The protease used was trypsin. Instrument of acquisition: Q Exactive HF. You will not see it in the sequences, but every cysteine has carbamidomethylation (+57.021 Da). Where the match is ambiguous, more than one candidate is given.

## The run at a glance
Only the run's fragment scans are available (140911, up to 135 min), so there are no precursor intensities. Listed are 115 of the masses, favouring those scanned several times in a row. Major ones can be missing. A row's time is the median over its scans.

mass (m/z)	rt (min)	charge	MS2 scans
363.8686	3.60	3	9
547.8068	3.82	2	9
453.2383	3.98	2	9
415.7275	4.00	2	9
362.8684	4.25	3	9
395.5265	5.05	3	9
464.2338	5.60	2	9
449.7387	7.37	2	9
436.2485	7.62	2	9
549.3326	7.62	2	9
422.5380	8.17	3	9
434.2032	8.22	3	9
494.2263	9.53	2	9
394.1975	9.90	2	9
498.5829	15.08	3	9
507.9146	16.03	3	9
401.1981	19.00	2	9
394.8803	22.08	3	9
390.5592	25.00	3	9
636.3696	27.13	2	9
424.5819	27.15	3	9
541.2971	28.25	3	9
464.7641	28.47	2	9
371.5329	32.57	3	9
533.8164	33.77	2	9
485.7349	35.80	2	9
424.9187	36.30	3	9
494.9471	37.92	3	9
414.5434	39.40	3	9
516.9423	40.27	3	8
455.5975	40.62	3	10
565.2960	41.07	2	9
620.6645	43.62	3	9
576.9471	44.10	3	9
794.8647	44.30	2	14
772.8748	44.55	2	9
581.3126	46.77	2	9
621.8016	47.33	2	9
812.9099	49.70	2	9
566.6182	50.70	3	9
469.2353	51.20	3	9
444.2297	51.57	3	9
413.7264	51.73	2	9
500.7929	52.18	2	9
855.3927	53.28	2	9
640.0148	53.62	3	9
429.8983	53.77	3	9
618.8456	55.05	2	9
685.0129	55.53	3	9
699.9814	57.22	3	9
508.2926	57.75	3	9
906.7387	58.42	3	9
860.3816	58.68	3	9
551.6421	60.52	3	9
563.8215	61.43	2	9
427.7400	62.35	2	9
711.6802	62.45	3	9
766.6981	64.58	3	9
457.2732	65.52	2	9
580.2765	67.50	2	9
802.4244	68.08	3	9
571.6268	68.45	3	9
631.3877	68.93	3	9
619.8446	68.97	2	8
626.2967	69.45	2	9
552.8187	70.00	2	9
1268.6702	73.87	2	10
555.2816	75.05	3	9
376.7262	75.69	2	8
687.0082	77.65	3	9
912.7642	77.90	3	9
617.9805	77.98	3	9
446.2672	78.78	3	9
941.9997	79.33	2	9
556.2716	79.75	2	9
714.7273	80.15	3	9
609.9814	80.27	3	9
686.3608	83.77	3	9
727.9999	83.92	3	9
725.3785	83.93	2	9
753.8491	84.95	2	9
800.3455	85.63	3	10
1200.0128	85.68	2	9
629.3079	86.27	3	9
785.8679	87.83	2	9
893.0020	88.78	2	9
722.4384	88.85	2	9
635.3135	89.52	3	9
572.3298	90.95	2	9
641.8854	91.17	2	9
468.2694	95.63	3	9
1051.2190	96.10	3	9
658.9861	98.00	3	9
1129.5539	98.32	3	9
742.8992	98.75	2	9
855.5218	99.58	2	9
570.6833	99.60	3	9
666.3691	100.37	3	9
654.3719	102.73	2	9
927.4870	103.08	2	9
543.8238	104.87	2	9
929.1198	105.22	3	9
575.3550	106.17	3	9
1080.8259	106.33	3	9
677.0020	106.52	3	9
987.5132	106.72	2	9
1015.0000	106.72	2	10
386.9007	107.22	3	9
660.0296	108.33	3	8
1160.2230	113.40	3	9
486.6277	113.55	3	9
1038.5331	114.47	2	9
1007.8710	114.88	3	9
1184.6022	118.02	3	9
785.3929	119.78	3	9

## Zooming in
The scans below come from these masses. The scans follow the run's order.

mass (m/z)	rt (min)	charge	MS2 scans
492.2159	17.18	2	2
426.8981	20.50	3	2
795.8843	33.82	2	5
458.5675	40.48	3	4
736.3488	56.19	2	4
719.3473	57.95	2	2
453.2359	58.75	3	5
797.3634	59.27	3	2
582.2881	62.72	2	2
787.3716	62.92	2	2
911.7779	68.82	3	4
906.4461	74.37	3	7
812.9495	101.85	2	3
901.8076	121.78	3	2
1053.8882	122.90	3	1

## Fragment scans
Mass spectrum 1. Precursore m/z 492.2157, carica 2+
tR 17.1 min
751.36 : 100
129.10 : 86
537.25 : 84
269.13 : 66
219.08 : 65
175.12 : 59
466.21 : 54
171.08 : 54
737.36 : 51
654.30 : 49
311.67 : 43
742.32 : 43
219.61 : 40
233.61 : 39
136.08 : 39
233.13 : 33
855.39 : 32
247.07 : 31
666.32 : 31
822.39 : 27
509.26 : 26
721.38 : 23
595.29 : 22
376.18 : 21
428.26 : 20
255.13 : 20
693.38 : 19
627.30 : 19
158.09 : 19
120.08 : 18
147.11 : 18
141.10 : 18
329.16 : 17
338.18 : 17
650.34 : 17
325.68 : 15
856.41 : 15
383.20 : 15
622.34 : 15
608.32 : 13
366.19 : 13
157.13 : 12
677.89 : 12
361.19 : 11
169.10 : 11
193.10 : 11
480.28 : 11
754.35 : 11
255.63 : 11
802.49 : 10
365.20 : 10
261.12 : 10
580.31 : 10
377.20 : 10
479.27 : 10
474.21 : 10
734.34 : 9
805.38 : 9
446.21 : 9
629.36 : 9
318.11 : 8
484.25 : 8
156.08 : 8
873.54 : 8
Ion assignments: {"a2": 219.08, "y1": 175.12, "y6": 737.36, "imm(Y)": 136.08, "b2": 247.07, "y5": 666.32, "y4": 595.29, "y1-NH3": 158.09, "y2": 338.18, "b3": 318.11}
Shortlist:
- DMAAQEYR 75%

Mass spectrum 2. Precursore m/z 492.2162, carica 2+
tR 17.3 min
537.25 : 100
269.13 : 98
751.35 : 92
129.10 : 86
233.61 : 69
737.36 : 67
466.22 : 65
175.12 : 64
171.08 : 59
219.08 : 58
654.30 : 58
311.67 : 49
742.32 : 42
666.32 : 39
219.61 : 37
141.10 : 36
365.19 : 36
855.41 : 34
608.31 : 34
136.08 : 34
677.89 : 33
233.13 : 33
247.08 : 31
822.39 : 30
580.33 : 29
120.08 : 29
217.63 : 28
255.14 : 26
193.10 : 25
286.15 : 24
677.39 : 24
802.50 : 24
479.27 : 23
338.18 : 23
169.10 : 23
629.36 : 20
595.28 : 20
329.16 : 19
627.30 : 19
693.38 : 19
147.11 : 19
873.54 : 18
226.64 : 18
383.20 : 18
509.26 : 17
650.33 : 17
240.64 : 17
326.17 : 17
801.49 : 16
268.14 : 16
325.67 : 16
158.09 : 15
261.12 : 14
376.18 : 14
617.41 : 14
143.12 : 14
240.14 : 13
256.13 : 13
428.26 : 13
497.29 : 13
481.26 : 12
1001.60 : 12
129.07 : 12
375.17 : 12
Ion assignments: {"y6": 737.36, "y1": 175.12, "a2": 219.08, "y5": 666.32, "imm(Y)": 136.08, "b2": 247.08, "y2": 338.18, "y4": 595.28, "y1-NH3": 158.09}
Shortlist:
- DMAAQEYR 80%

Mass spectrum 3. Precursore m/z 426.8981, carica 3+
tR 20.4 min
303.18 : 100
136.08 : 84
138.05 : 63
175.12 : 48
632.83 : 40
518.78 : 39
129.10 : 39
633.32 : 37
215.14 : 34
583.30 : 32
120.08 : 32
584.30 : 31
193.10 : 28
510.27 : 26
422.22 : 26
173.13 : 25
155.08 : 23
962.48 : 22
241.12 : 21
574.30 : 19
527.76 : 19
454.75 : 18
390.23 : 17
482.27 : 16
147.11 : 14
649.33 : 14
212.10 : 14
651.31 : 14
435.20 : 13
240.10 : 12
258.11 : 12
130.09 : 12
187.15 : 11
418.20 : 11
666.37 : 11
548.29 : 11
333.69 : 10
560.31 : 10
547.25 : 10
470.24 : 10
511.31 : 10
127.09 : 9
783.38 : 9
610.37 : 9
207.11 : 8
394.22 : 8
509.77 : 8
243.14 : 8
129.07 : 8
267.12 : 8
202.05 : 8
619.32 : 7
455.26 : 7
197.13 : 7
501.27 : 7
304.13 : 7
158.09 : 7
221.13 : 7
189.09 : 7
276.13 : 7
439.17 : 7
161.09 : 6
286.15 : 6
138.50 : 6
Ion assignments: {"imm(Y)": 136.08, "y1": 175.12, "y8(2+)": 518.78, "a2": 215.14, "y9(2+)": 583.30, "y8-NH3(2+)": 510.27, "y9-H2O(2+)": 574.30, "y7(2+)": 454.75, "y6(2+)": 390.23, "y5-NH3": 649.33, "y5": 666.37, "y5(2+)": 333.69, "y8-H2O(2+)": 509.77, "b2": 243.14, "y1-NH3": 158.09}
Shortlist:
- LEQEIATYRR 95%

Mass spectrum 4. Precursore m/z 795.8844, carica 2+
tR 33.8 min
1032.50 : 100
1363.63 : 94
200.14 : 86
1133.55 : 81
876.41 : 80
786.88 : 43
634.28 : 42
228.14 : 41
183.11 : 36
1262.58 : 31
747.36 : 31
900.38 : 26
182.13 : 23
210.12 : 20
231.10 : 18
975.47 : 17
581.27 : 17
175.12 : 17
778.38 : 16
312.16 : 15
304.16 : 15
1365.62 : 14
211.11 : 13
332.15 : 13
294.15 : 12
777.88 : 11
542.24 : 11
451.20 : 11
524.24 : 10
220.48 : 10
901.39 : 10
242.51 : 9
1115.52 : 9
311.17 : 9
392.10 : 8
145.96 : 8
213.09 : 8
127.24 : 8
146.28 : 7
Ion assignments: {"y9": 1032.50, "y12": 1363.63, "a2": 200.14, "y10": 1133.55, "y7": 876.41, "prec-H2O(2+)": 786.88, "y5": 634.28, "b2": 228.14, "y11": 1262.58, "y6": 747.36, "b2-H2O": 210.12, "int(TE)": 231.10, "y8": 975.47, "y1": 175.12, "b3-NH3": 312.16, "y2": 304.16, "b2-NH3": 211.11, "int(TET)": 332.15, "b5-NH3": 542.24, "b3-H2O": 311.17, "int(TE-H2O)": 213.09}
Shortlist:
- QVTETGVELSNEER 99%

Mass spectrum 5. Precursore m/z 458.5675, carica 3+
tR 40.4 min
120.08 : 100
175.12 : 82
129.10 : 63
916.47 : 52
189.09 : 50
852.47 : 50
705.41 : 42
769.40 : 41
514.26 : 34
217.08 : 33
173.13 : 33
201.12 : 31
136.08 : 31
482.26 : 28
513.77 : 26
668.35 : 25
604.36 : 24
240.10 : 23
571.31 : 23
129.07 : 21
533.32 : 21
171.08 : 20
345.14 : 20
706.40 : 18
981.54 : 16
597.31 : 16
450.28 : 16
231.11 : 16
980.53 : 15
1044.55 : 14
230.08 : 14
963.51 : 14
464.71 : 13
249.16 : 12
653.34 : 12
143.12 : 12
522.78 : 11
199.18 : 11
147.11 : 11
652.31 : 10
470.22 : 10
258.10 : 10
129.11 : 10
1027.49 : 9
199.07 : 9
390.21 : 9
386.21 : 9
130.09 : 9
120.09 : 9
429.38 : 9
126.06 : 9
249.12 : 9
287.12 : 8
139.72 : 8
Ion assignments: {"imm(F)": 120.08, "y1": 175.12, "y7": 916.47, "int(SE-CO)": 189.09, "y7-CH4SO": 852.47, "y6": 769.40, "y8-NH3(2+)": 514.26, "int(SE)": 217.08, "a2": 173.13, "b2": 201.12, "y8-H2O(2+)": 513.77, "y5": 668.35, "y5-CH4SO": 604.36, "y4-CH4SO": 533.32, "int(SEQ)": 345.14, "y8-CH4SO+i": 981.54, "y4": 597.31, "y3": 450.28, "int(FT-H2O)": 231.11, "y8-CH4SO": 980.53, "y8(2+)": 522.78, "imm(R)": 129.11, "y8-NH3": 1027.49, "int(SE-H2O)": 199.07, "int(FT)": 249.12}
Shortlist:
- ISEQFTAM[Oxidation]FKR 99%

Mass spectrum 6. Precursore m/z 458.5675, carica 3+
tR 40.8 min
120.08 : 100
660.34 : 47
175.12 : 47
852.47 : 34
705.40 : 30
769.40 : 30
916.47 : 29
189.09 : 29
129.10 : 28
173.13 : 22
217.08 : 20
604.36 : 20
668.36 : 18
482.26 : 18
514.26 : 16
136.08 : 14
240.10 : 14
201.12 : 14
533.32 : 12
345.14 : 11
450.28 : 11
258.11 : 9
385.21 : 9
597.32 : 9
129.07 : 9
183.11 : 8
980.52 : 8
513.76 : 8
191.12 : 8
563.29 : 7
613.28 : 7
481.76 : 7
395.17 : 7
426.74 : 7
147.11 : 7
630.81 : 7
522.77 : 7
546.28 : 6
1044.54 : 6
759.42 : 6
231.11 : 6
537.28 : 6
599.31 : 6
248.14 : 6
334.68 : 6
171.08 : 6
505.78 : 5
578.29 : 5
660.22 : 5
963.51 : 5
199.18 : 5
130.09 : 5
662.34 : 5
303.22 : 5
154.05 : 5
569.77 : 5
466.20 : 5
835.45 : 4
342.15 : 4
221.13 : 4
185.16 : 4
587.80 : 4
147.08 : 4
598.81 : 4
The same precursor as scan 5 and at about the same time. Recurring here: that scan's b2, y1, y3, y4, y5, y6, y7 and y8(2+).
Ion assignments: {"imm(F)": 120.08, "y1": 175.12, "y7-CH4SO": 852.47, "y6-CH4SO": 705.40, "y6": 769.40, "y7": 916.47, "int(SE-CO)": 189.09, "a2": 173.13, "int(SE)": 217.08, "y5-CH4SO": 604.36, "y5": 668.36, "y8-NH3(2+)": 514.26, "int(EQ-H2O)": 240.10, "b2": 201.12, "y4-CH4SO": 533.32, "int(SEQ)": 345.14, "y3": 450.28, "int(EQ)": 258.11, "y6(2+)": 385.21, "y4": 597.32, "b2-H2O": 183.11, "y8-H2O(2+)": 513.76, "y10(2+)": 630.81, "y8(2+)": 522.77, "y8": 1044.54, "y5(2+)": 334.68, "y9-H2O(2+)": 578.29, "y2": 303.22}
Shortlist:
- ISEQFTAM[Oxidation]FKR 99%

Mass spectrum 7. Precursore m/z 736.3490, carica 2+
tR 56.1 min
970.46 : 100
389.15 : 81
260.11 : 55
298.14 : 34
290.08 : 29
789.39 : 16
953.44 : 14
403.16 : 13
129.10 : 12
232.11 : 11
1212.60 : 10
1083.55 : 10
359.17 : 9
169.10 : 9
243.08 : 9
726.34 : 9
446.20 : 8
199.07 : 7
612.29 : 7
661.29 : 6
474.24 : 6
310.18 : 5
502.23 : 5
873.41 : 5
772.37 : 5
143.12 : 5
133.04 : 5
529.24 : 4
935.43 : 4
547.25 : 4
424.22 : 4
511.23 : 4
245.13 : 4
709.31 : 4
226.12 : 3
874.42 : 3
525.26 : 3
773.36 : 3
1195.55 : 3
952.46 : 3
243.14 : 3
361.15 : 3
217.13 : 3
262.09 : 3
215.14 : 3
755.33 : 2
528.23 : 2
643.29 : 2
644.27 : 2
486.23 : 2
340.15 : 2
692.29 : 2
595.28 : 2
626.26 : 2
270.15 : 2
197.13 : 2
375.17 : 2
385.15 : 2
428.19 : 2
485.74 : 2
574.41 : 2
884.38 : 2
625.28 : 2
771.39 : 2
Ion assignments: {"y8": 970.46, "b3": 389.15, "b2": 260.11, "int(CE)": 290.08, "y8-NH3": 953.44, "int(CEI)": 403.16, "a2": 232.11, "y10": 1212.60, "y9": 1083.55, "int(PFN)": 359.17, "y6": 726.34, "int(PFNS)": 446.20, "y5": 612.29, "int(PFNSTN)": 661.29, "a4": 474.24, "y2": 310.18, "b4": 502.23, "y7": 873.41, "imm(C(cam))": 133.04, "int(PFNST)": 547.25, "y3": 424.22, "int(PF)": 245.13, "y6-NH3": 709.31, "y4": 525.26, "y10-NH3": 1195.55, "y8-H2O": 952.46, "int(NK)": 243.14, "a3": 361.15, "int(PF-CO)": 217.13, "int(CE-CO)": 262.09, "y5-NH3": 595.28, "int(CEI-H2O)": 385.15, "y8(2+)": 485.74}
Shortlist:
- VCEIPFNSTNKY 99%

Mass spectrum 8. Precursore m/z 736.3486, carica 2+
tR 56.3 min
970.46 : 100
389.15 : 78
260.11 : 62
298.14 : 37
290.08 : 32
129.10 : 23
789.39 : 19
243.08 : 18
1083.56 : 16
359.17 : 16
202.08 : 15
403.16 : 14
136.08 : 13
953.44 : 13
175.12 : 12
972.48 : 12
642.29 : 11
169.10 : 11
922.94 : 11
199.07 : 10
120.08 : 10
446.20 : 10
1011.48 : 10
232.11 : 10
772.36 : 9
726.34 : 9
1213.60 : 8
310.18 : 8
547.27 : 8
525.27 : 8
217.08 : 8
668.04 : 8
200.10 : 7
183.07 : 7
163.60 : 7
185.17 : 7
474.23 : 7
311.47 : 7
Same precursor as scan 7 and at about the same time. The peaks in common include scan 7's b2, b3, y2, y4, y6, y8 and y9.
Ion assignments: {"y8": 970.46, "b3": 389.15, "b2": 260.11, "int(CE)": 290.08, "y9": 1083.56, "int(NS)": 202.08, "int(CEI)": 403.16, "imm(Y)": 136.08, "y8-NH3": 953.44, "imm(F)": 120.08, "a2": 232.11, "y6": 726.34, "y2": 310.18, "y4": 525.27}
Shortlist:
- VCEIPFNSTNKY 99%

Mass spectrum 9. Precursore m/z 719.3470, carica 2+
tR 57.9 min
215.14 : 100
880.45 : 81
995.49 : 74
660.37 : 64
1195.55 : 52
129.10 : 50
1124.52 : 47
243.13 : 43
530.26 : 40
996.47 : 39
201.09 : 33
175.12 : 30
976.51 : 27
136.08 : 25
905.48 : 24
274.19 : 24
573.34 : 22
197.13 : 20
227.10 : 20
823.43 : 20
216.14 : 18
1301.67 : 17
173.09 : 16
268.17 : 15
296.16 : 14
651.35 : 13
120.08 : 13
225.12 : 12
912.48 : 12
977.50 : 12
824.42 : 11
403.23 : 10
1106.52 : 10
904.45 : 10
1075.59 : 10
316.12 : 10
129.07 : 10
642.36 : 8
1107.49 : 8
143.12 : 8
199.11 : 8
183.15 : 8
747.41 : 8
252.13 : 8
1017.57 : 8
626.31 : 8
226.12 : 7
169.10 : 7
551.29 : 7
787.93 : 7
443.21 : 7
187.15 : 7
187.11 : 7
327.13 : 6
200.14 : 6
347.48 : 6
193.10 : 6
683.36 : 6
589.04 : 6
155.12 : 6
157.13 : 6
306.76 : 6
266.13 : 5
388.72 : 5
Ion assignments: {"a2": 215.14, "y8": 880.45, "y9": 995.49, "y6": 660.37, "y11": 1195.55, "y10": 1124.52, "b2": 243.13, "int(AE)": 201.09, "y1": 175.12, "imm(Y)": 136.08, "y2": 274.19, "y5": 573.34, "y7": 823.43, "int(AE-CO)": 173.09, "b3-H2O": 296.16, "b2-H2O": 225.12, "y10-H2O": 1106.52, "int(AED)": 316.12, "y6-H2O": 642.36, "y10-NH3": 1107.49, "b4": 443.21}
Shortlist:
- ELAEDGYSGVE[Methyl]VR 65%

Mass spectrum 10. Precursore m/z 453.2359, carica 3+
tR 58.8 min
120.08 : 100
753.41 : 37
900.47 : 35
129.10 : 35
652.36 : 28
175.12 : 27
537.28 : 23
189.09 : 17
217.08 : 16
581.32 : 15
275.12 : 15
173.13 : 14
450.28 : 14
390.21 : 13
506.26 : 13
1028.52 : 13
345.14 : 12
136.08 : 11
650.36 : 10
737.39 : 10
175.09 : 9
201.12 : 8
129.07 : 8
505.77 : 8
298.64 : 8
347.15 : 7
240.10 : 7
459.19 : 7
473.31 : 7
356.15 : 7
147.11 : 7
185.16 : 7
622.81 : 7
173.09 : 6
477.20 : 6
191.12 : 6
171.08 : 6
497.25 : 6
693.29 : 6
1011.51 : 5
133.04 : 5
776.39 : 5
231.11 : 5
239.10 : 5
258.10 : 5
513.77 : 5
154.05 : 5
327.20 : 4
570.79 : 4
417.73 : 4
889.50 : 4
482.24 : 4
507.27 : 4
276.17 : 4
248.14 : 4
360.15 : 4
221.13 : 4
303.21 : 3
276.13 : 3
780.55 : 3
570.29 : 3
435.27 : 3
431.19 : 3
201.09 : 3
Compared with scan 5, the neutral mass is about 15.99 Da lighter. The peaks in common include scan 5's b2, y1 and y3. Moved by the same mass: scan 5's y4 to 581.32, y5 to 652.36, y6 to 753.41, y7 to 900.47.
Ion assignments: {"imm(F)": 120.08, "y6": 753.41, "y7": 900.47, "y5": 652.36, "y1": 175.12, "int(SE-CO)": 189.09, "int(SE)": 217.08, "y4": 581.32, "a2": 173.13, "y3": 450.28, "y8-NH3(2+)": 506.26, "int(SEQ)": 345.14, "b2": 201.12, "y10(2+)": 622.81, "int(TA)": 173.09, "y8-NH3": 1011.51, "y9-H2O(2+)+i": 570.79, "int(FK)": 276.17, "int(QF-CO)": 248.14, "y2": 303.21, "int(QF)": 276.13, "y9-H2O(2+)": 570.29}
Shortlist:
- ISEQFTAMFKR 99%

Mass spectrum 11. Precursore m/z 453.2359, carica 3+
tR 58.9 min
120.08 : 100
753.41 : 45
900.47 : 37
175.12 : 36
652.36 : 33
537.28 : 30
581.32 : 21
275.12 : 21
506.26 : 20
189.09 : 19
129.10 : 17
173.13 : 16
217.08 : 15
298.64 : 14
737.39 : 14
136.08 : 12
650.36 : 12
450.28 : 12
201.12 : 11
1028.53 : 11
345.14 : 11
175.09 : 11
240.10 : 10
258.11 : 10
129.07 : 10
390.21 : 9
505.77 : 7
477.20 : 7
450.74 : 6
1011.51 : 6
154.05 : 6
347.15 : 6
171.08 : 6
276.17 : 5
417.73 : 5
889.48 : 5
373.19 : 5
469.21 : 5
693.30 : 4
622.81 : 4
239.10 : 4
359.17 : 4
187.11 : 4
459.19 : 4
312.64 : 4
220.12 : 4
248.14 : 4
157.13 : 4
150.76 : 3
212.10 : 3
Same precursor as scan 10 and at about the same time. The peaks in common include scan 10's b2, y1, y3, y4, y5, y6, y7 and y10(2+).
Ion assignments: {"imm(F)": 120.08, "y6": 753.41, "y7": 900.47, "y1": 175.12, "y5": 652.36, "y4": 581.32, "y8-NH3(2+)": 506.26, "int(SE-CO)": 189.09, "a2": 173.13, "int(SE)": 217.08, "y3": 450.28, "b2": 201.12, "y8": 1028.53, "int(SEQ)": 345.14, "y8-H2O(2+)": 505.77, "y7(2+)": 450.74, "y8-NH3": 1011.51, "int(FK)": 276.17, "y10(2+)": 622.81}
Shortlist:
- ISEQFTAMFKR 99%

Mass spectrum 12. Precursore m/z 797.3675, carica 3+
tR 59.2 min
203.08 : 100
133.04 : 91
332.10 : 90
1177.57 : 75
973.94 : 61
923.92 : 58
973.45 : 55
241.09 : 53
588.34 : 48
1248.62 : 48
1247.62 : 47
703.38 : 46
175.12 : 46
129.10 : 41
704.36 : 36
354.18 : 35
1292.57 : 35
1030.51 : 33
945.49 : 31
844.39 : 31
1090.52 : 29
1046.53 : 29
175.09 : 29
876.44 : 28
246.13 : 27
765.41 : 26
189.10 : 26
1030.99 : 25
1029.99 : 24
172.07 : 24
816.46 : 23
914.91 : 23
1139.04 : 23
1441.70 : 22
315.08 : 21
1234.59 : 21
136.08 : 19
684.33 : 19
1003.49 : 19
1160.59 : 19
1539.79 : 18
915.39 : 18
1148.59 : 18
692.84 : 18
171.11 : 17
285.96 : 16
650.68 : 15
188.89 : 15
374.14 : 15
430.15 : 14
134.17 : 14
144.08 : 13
Ion assignments: {"imm(C(cam))": 133.04, "b3": 332.10, "y16(2+)": 923.92, "y17(2+)": 973.45, "y5": 588.34, "y11+i": 1248.62, "y11": 1247.62, "y6": 703.38, "y1": 175.12, "y8": 945.49, "y9": 1046.53, "y18(2+)": 1029.99, "b2": 172.07, "y7": 816.46, "y16-H2O(2+)": 914.91, "y13": 1441.70, "b3-NH3": 315.08, "y12-NH3(2+)": 684.33, "y10": 1160.59, "y16-NH3(2+)": 915.39, "y12(2+)": 692.84, "a2": 144.08}
Shortlist:
- NGCIVCNMGHSNTEIDVNSLR 90%

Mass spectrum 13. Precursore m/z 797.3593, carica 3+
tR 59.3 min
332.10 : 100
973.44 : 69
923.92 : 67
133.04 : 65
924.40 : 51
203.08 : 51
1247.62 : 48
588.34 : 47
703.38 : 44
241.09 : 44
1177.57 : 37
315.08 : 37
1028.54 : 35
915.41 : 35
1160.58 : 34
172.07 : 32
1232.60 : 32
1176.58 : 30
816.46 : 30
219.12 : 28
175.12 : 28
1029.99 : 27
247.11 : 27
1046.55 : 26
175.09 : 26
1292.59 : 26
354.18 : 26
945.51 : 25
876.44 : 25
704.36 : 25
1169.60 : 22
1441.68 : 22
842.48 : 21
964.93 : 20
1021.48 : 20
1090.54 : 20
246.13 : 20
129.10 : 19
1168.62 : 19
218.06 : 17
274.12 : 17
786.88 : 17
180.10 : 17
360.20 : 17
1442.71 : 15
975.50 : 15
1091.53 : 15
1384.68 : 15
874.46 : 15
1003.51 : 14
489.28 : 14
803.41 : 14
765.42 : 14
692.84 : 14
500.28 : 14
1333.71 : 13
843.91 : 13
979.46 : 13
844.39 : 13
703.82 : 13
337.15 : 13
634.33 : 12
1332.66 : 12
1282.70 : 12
Same precursor as scan 12 and at about the same time. Recurring here: scan 12's y9, y10, y11, y12(2+), y13, y16(2+), y17(2+) and y18(2+).
Ion assignments: {"b3": 332.10, "y17(2+)": 973.44, "y16(2+)": 923.92, "imm(C(cam))": 133.04, "y11": 1247.62, "y5": 588.34, "y6": 703.38, "b3-NH3": 315.08, "y9-H2O": 1028.54, "y16-NH3(2+)": 915.41, "y10": 1160.58, "b2": 172.07, "y7": 816.46, "y1": 175.12, "y18(2+)": 1029.99, "y9": 1046.55, "y8": 945.51, "y13": 1441.68, "y17-NH3(2+)": 964.93, "y18-NH3(2+)": 1021.48, "int(CI-CO)": 246.13, "int(GC)": 218.06, "int(CI)": 274.12, "y14(2+)": 786.88, "y12": 1384.68, "y4": 489.28, "y12(2+)": 692.84, "y15(2+)": 843.91}
Shortlist:
- NGCIVCNMGHSNTEIDVNSLR 99%

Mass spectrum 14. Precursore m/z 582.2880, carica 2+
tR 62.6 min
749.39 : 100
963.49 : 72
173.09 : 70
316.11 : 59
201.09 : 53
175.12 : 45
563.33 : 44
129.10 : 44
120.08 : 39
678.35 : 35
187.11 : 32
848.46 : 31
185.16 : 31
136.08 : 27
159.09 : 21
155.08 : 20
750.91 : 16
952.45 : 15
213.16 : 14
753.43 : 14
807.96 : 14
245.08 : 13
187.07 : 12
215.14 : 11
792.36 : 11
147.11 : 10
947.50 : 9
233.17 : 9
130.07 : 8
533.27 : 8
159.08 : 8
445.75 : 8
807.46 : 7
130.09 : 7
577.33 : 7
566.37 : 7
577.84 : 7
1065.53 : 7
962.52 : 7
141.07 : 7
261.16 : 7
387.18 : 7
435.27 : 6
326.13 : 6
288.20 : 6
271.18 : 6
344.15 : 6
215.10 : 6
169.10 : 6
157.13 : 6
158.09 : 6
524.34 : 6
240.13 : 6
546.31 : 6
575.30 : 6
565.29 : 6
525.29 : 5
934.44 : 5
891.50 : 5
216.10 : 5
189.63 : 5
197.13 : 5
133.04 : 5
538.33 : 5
Ion assignments: {"y6": 749.39, "y8": 963.49, "a2": 173.09, "b3": 316.11, "b2": 201.09, "y1": 175.12, "y4": 563.33, "imm(F)": 120.08, "y5": 678.35, "int(DV-CO)": 187.11, "y7": 848.46, "int(ED)": 245.08, "int(AD)": 187.07, "int(FL-CO)": 233.17, "int(AD-CO)": 159.08, "int(FL)": 261.16, "y3": 435.27, "int(EDV-H2O)": 326.13, "y2": 288.20, "y2-NH3": 271.18, "int(EDV)": 344.15, "int(DV)": 215.10, "y1-NH3": 158.09, "y4-NH3": 546.31}
Shortlist:
- AEDVADQFLR 99%

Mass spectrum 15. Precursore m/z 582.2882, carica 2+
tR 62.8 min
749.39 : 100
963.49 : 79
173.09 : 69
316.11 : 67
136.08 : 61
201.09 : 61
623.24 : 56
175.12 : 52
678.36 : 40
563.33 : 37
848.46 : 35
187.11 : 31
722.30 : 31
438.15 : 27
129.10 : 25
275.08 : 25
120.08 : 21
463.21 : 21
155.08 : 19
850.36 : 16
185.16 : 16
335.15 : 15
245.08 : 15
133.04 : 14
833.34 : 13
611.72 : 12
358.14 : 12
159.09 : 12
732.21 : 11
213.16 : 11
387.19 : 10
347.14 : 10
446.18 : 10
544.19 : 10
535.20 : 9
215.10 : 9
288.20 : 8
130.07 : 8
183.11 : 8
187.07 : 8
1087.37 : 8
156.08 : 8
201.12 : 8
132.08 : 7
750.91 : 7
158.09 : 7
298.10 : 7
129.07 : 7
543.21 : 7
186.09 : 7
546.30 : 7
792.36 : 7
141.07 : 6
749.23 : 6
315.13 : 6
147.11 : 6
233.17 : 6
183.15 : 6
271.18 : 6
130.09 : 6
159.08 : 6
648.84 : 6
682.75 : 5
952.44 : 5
Same precursor as scan 14 and at about the same time. The peaks in common include that scan's b3, y1, y2, y4, y5, y6, y7 and y8.
Ion assignments: {"y6": 749.39, "y8": 963.49, "a2": 173.09, "b3": 316.11, "b2": 201.09, "y1": 175.12, "y5": 678.36, "y4": 563.33, "y7": 848.46, "int(DV-CO)": 187.11, "imm(F)": 120.08, "int(ED)": 245.08, "int(DV)": 215.10, "y2": 288.20, "int(AD)": 187.07, "y1-NH3": 158.09, "b3-H2O": 298.10, "y4-NH3": 546.30, "int(ADQ)": 315.13, "y2-NH3": 271.18, "int(AD-CO)": 159.08}
Shortlist:
- AEDVADQFLR 99%

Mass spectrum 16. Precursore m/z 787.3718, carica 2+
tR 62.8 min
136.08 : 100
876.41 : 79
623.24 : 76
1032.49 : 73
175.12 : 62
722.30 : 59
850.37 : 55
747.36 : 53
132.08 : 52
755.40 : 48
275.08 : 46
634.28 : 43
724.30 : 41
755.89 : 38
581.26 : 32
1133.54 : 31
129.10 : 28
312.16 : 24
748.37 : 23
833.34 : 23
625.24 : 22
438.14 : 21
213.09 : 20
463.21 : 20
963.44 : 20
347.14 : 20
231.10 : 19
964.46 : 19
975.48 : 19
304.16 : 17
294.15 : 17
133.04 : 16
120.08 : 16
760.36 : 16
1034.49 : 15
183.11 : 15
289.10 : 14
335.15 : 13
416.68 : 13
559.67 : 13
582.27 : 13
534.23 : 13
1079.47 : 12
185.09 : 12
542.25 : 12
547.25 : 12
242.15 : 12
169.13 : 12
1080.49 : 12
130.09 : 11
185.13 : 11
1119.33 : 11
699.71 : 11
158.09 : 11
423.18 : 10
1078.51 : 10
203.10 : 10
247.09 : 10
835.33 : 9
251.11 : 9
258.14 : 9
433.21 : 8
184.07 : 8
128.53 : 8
Against scan 4, the neutral mass is about 17.03 Da lighter. The peaks in common include that scan's y1, y2, y5, y6, y7, y8, y9 and y10.
Ion assignments: {"y7": 876.41, "y9": 1032.49, "y1": 175.12, "y6": 747.36, "y5": 634.28, "b6-H2O": 581.26, "y10": 1133.54, "b3": 312.16, "y8": 975.48, "y2": 304.16, "b3-H2O": 294.15, "a2": 183.11, "b5": 542.25, "y4": 547.25, "y1-NH3": 158.09, "b4-H2O": 423.18, "int(TGV)": 258.14, "y3": 433.21}
Shortlist:
- [Gln->pyro-Glu]-QVTETGVELSNEER 99%

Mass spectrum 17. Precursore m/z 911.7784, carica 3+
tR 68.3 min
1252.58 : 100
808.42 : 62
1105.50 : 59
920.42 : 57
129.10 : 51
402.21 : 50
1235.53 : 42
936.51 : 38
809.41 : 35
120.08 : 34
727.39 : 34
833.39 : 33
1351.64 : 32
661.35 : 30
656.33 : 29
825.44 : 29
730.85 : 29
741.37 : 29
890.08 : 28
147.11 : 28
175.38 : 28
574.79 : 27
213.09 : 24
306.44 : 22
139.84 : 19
Ion assignments: {"y12": 1252.58, "b8": 808.42, "y11": 1105.50, "y9": 920.42, "y1-H2O": 129.10, "y3-H2O": 402.21, "y12-NH3": 1235.53, "b9": 936.51, "imm(F)": 120.08, "y8": 833.39, "y13": 1351.64, "b7": 661.35, "b14(2+)": 741.37, "y1": 147.11, "b11(2+)": 574.79, "int(PD)": 213.09}
Shortlist:
- AGPHGQLFKPDSFVFGQSGAGNNW[Oxidation]AK 35%

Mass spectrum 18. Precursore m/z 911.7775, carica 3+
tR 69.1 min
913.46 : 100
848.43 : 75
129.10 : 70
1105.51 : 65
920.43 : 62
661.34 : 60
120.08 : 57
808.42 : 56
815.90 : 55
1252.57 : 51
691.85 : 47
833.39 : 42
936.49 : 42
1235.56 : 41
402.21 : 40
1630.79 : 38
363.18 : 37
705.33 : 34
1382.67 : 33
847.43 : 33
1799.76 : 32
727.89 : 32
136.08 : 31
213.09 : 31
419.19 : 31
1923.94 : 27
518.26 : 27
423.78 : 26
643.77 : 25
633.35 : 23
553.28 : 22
Ion assignments: {"y1-H2O": 129.10, "y11": 1105.51, "y9": 920.43, "b7": 661.34, "imm(F)": 120.08, "b8": 808.42, "y12": 1252.57, "b13(2+)": 691.85, "y8": 833.39, "b9": 936.49, "y12-NH3": 1235.56, "y3-H2O": 402.21, "b4": 363.18, "y6": 705.33, "b13": 1382.67, "int(PD)": 213.09, "a7": 633.35}
Shortlist:
- AGPHGQLFKPDSFVFGQSGAGNNW[Oxidation]AK 35%

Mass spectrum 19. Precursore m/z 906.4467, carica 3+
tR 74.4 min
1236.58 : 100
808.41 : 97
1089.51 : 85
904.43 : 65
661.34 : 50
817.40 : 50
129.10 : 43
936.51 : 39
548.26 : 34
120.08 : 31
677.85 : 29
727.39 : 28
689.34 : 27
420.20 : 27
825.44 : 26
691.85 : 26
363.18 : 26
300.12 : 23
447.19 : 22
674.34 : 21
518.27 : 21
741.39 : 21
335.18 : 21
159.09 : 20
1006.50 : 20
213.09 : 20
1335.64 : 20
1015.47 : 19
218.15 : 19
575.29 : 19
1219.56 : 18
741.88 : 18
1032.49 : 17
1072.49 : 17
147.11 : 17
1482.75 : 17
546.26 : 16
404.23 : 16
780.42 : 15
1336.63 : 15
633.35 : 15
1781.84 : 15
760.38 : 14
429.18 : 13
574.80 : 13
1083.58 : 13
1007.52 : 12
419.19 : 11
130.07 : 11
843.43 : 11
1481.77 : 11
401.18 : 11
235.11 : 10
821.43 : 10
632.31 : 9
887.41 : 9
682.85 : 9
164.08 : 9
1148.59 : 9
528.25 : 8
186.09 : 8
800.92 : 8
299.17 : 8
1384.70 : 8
Ion assignments: {"y12": 1236.58, "b8": 808.41, "y11": 1089.51, "y9": 904.43, "b7": 661.34, "y8": 817.40, "y1-H2O": 129.10, "b9": 936.51, "b6": 548.26, "imm(F)": 120.08, "y6": 689.34, "b5": 420.20, "b13(2+)": 691.85, "b4": 363.18, "int(PDS)": 300.12, "int(PDSF)": 447.19, "y4": 518.27, "b14(2+)": 741.39, "a4": 335.18, "imm(W)": 159.09, "b20-NH3(2+)": 1006.50, "int(PD)": 213.09, "y13": 1335.64, "y10-NH3": 1015.47, "y2": 218.15, "y12-NH3": 1219.56, "y10": 1032.49, "y11-NH3": 1072.49, "y1": 147.11, "int(PDSFV)": 546.26, "y3": 404.23, "a8": 780.42, "y17": 1781.84, "y7": 760.38, "b11(2+)": 574.80, "b16(2+)": 843.43, "b14": 1481.77, "int(SF)": 235.11, "y5": 632.31, "y9-NH3": 887.41, "b13-H2O(2+)": 682.85, "b11": 1148.59, "int(GQ)": 186.09, "int(GQL)": 299.17}
Shortlist:
- AGPHGQLFKPDSFVFGQSGAGNNWAK 99%

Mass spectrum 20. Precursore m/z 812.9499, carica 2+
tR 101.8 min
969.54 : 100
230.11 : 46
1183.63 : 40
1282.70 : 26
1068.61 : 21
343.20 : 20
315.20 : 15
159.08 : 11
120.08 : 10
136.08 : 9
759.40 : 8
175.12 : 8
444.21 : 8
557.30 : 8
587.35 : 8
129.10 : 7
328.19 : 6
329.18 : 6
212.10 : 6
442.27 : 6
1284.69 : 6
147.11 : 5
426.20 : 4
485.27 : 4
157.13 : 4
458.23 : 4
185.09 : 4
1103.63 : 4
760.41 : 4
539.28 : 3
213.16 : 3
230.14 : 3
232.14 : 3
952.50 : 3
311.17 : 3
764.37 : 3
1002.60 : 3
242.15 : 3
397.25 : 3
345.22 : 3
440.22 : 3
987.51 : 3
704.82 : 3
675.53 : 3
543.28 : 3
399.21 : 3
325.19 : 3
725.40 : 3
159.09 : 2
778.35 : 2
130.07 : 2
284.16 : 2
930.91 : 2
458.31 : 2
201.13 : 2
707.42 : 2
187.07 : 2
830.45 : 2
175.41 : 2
Ion assignments: -
Shortlist: unassigned

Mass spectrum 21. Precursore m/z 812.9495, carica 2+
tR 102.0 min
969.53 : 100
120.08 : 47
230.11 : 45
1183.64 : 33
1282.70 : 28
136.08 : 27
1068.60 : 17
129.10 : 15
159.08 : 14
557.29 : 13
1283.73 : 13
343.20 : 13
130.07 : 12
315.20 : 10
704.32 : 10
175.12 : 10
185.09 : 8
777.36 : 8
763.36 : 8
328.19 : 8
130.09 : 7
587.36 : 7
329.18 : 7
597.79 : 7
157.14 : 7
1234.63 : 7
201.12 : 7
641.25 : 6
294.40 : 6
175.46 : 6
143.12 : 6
Ion assignments: -
Shortlist: unassigned

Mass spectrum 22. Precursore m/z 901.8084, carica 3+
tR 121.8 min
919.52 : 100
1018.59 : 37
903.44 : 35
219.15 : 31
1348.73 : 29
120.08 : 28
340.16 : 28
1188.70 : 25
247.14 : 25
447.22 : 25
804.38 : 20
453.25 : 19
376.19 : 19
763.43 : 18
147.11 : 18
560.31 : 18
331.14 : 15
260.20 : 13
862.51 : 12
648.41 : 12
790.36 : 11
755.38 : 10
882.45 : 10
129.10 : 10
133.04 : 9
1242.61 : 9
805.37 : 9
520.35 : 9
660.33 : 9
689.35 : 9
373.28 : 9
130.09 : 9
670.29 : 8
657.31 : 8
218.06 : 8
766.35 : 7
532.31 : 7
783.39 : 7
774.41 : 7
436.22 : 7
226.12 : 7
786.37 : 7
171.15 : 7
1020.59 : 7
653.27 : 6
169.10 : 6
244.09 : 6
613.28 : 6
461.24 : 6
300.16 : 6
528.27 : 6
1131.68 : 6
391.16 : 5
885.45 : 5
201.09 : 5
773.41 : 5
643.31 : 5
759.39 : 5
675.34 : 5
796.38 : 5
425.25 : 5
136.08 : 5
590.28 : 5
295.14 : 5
Ion assignments: -
Shortlist: unidentified

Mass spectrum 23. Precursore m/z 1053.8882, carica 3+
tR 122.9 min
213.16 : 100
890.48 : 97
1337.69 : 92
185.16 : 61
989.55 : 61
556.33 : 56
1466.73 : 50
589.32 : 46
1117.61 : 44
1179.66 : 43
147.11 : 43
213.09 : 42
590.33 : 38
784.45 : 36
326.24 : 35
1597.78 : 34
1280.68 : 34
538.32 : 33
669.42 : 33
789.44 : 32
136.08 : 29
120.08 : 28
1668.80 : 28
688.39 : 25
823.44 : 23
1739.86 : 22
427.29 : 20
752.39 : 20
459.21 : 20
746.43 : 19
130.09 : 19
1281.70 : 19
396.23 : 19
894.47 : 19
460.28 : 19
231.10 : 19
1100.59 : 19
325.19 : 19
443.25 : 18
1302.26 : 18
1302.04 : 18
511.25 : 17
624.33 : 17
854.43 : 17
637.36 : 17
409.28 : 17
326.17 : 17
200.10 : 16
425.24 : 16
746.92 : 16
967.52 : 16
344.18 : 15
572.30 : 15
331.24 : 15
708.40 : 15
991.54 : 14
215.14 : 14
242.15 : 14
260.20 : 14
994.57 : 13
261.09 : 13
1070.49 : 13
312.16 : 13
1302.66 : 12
Ion assignments: -
Shortlist: unidentified

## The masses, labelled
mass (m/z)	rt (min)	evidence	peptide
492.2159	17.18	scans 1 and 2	DMAAQEYR (uncertain)
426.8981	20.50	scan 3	LEQEIATYRR
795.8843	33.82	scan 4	QVTETGVELSNEER
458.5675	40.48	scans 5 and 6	ISEQFTAM[Oxidation]FKR
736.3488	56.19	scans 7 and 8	VCEIPFNSTNKY
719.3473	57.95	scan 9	ELAEDGYSGVE[Methyl]VR (uncertain)
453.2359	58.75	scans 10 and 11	ISEQFTAMFKR
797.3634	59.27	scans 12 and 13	NGCIVCNMGHSNTEIDVNSLR
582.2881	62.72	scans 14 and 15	AEDVADQFLR
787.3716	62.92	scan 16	[Gln->pyro-Glu]-QVTETGVELSNEER
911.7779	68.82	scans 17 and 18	AGPHGQLFKPDSFVFGQSGAGNNW[Oxidation]AK (only a guess)
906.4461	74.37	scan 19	AGPHGQLFKPDSFVFGQSGAGNNWAK
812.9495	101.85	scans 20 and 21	unlabelled
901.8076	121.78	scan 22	unlabelled
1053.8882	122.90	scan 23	unlabelled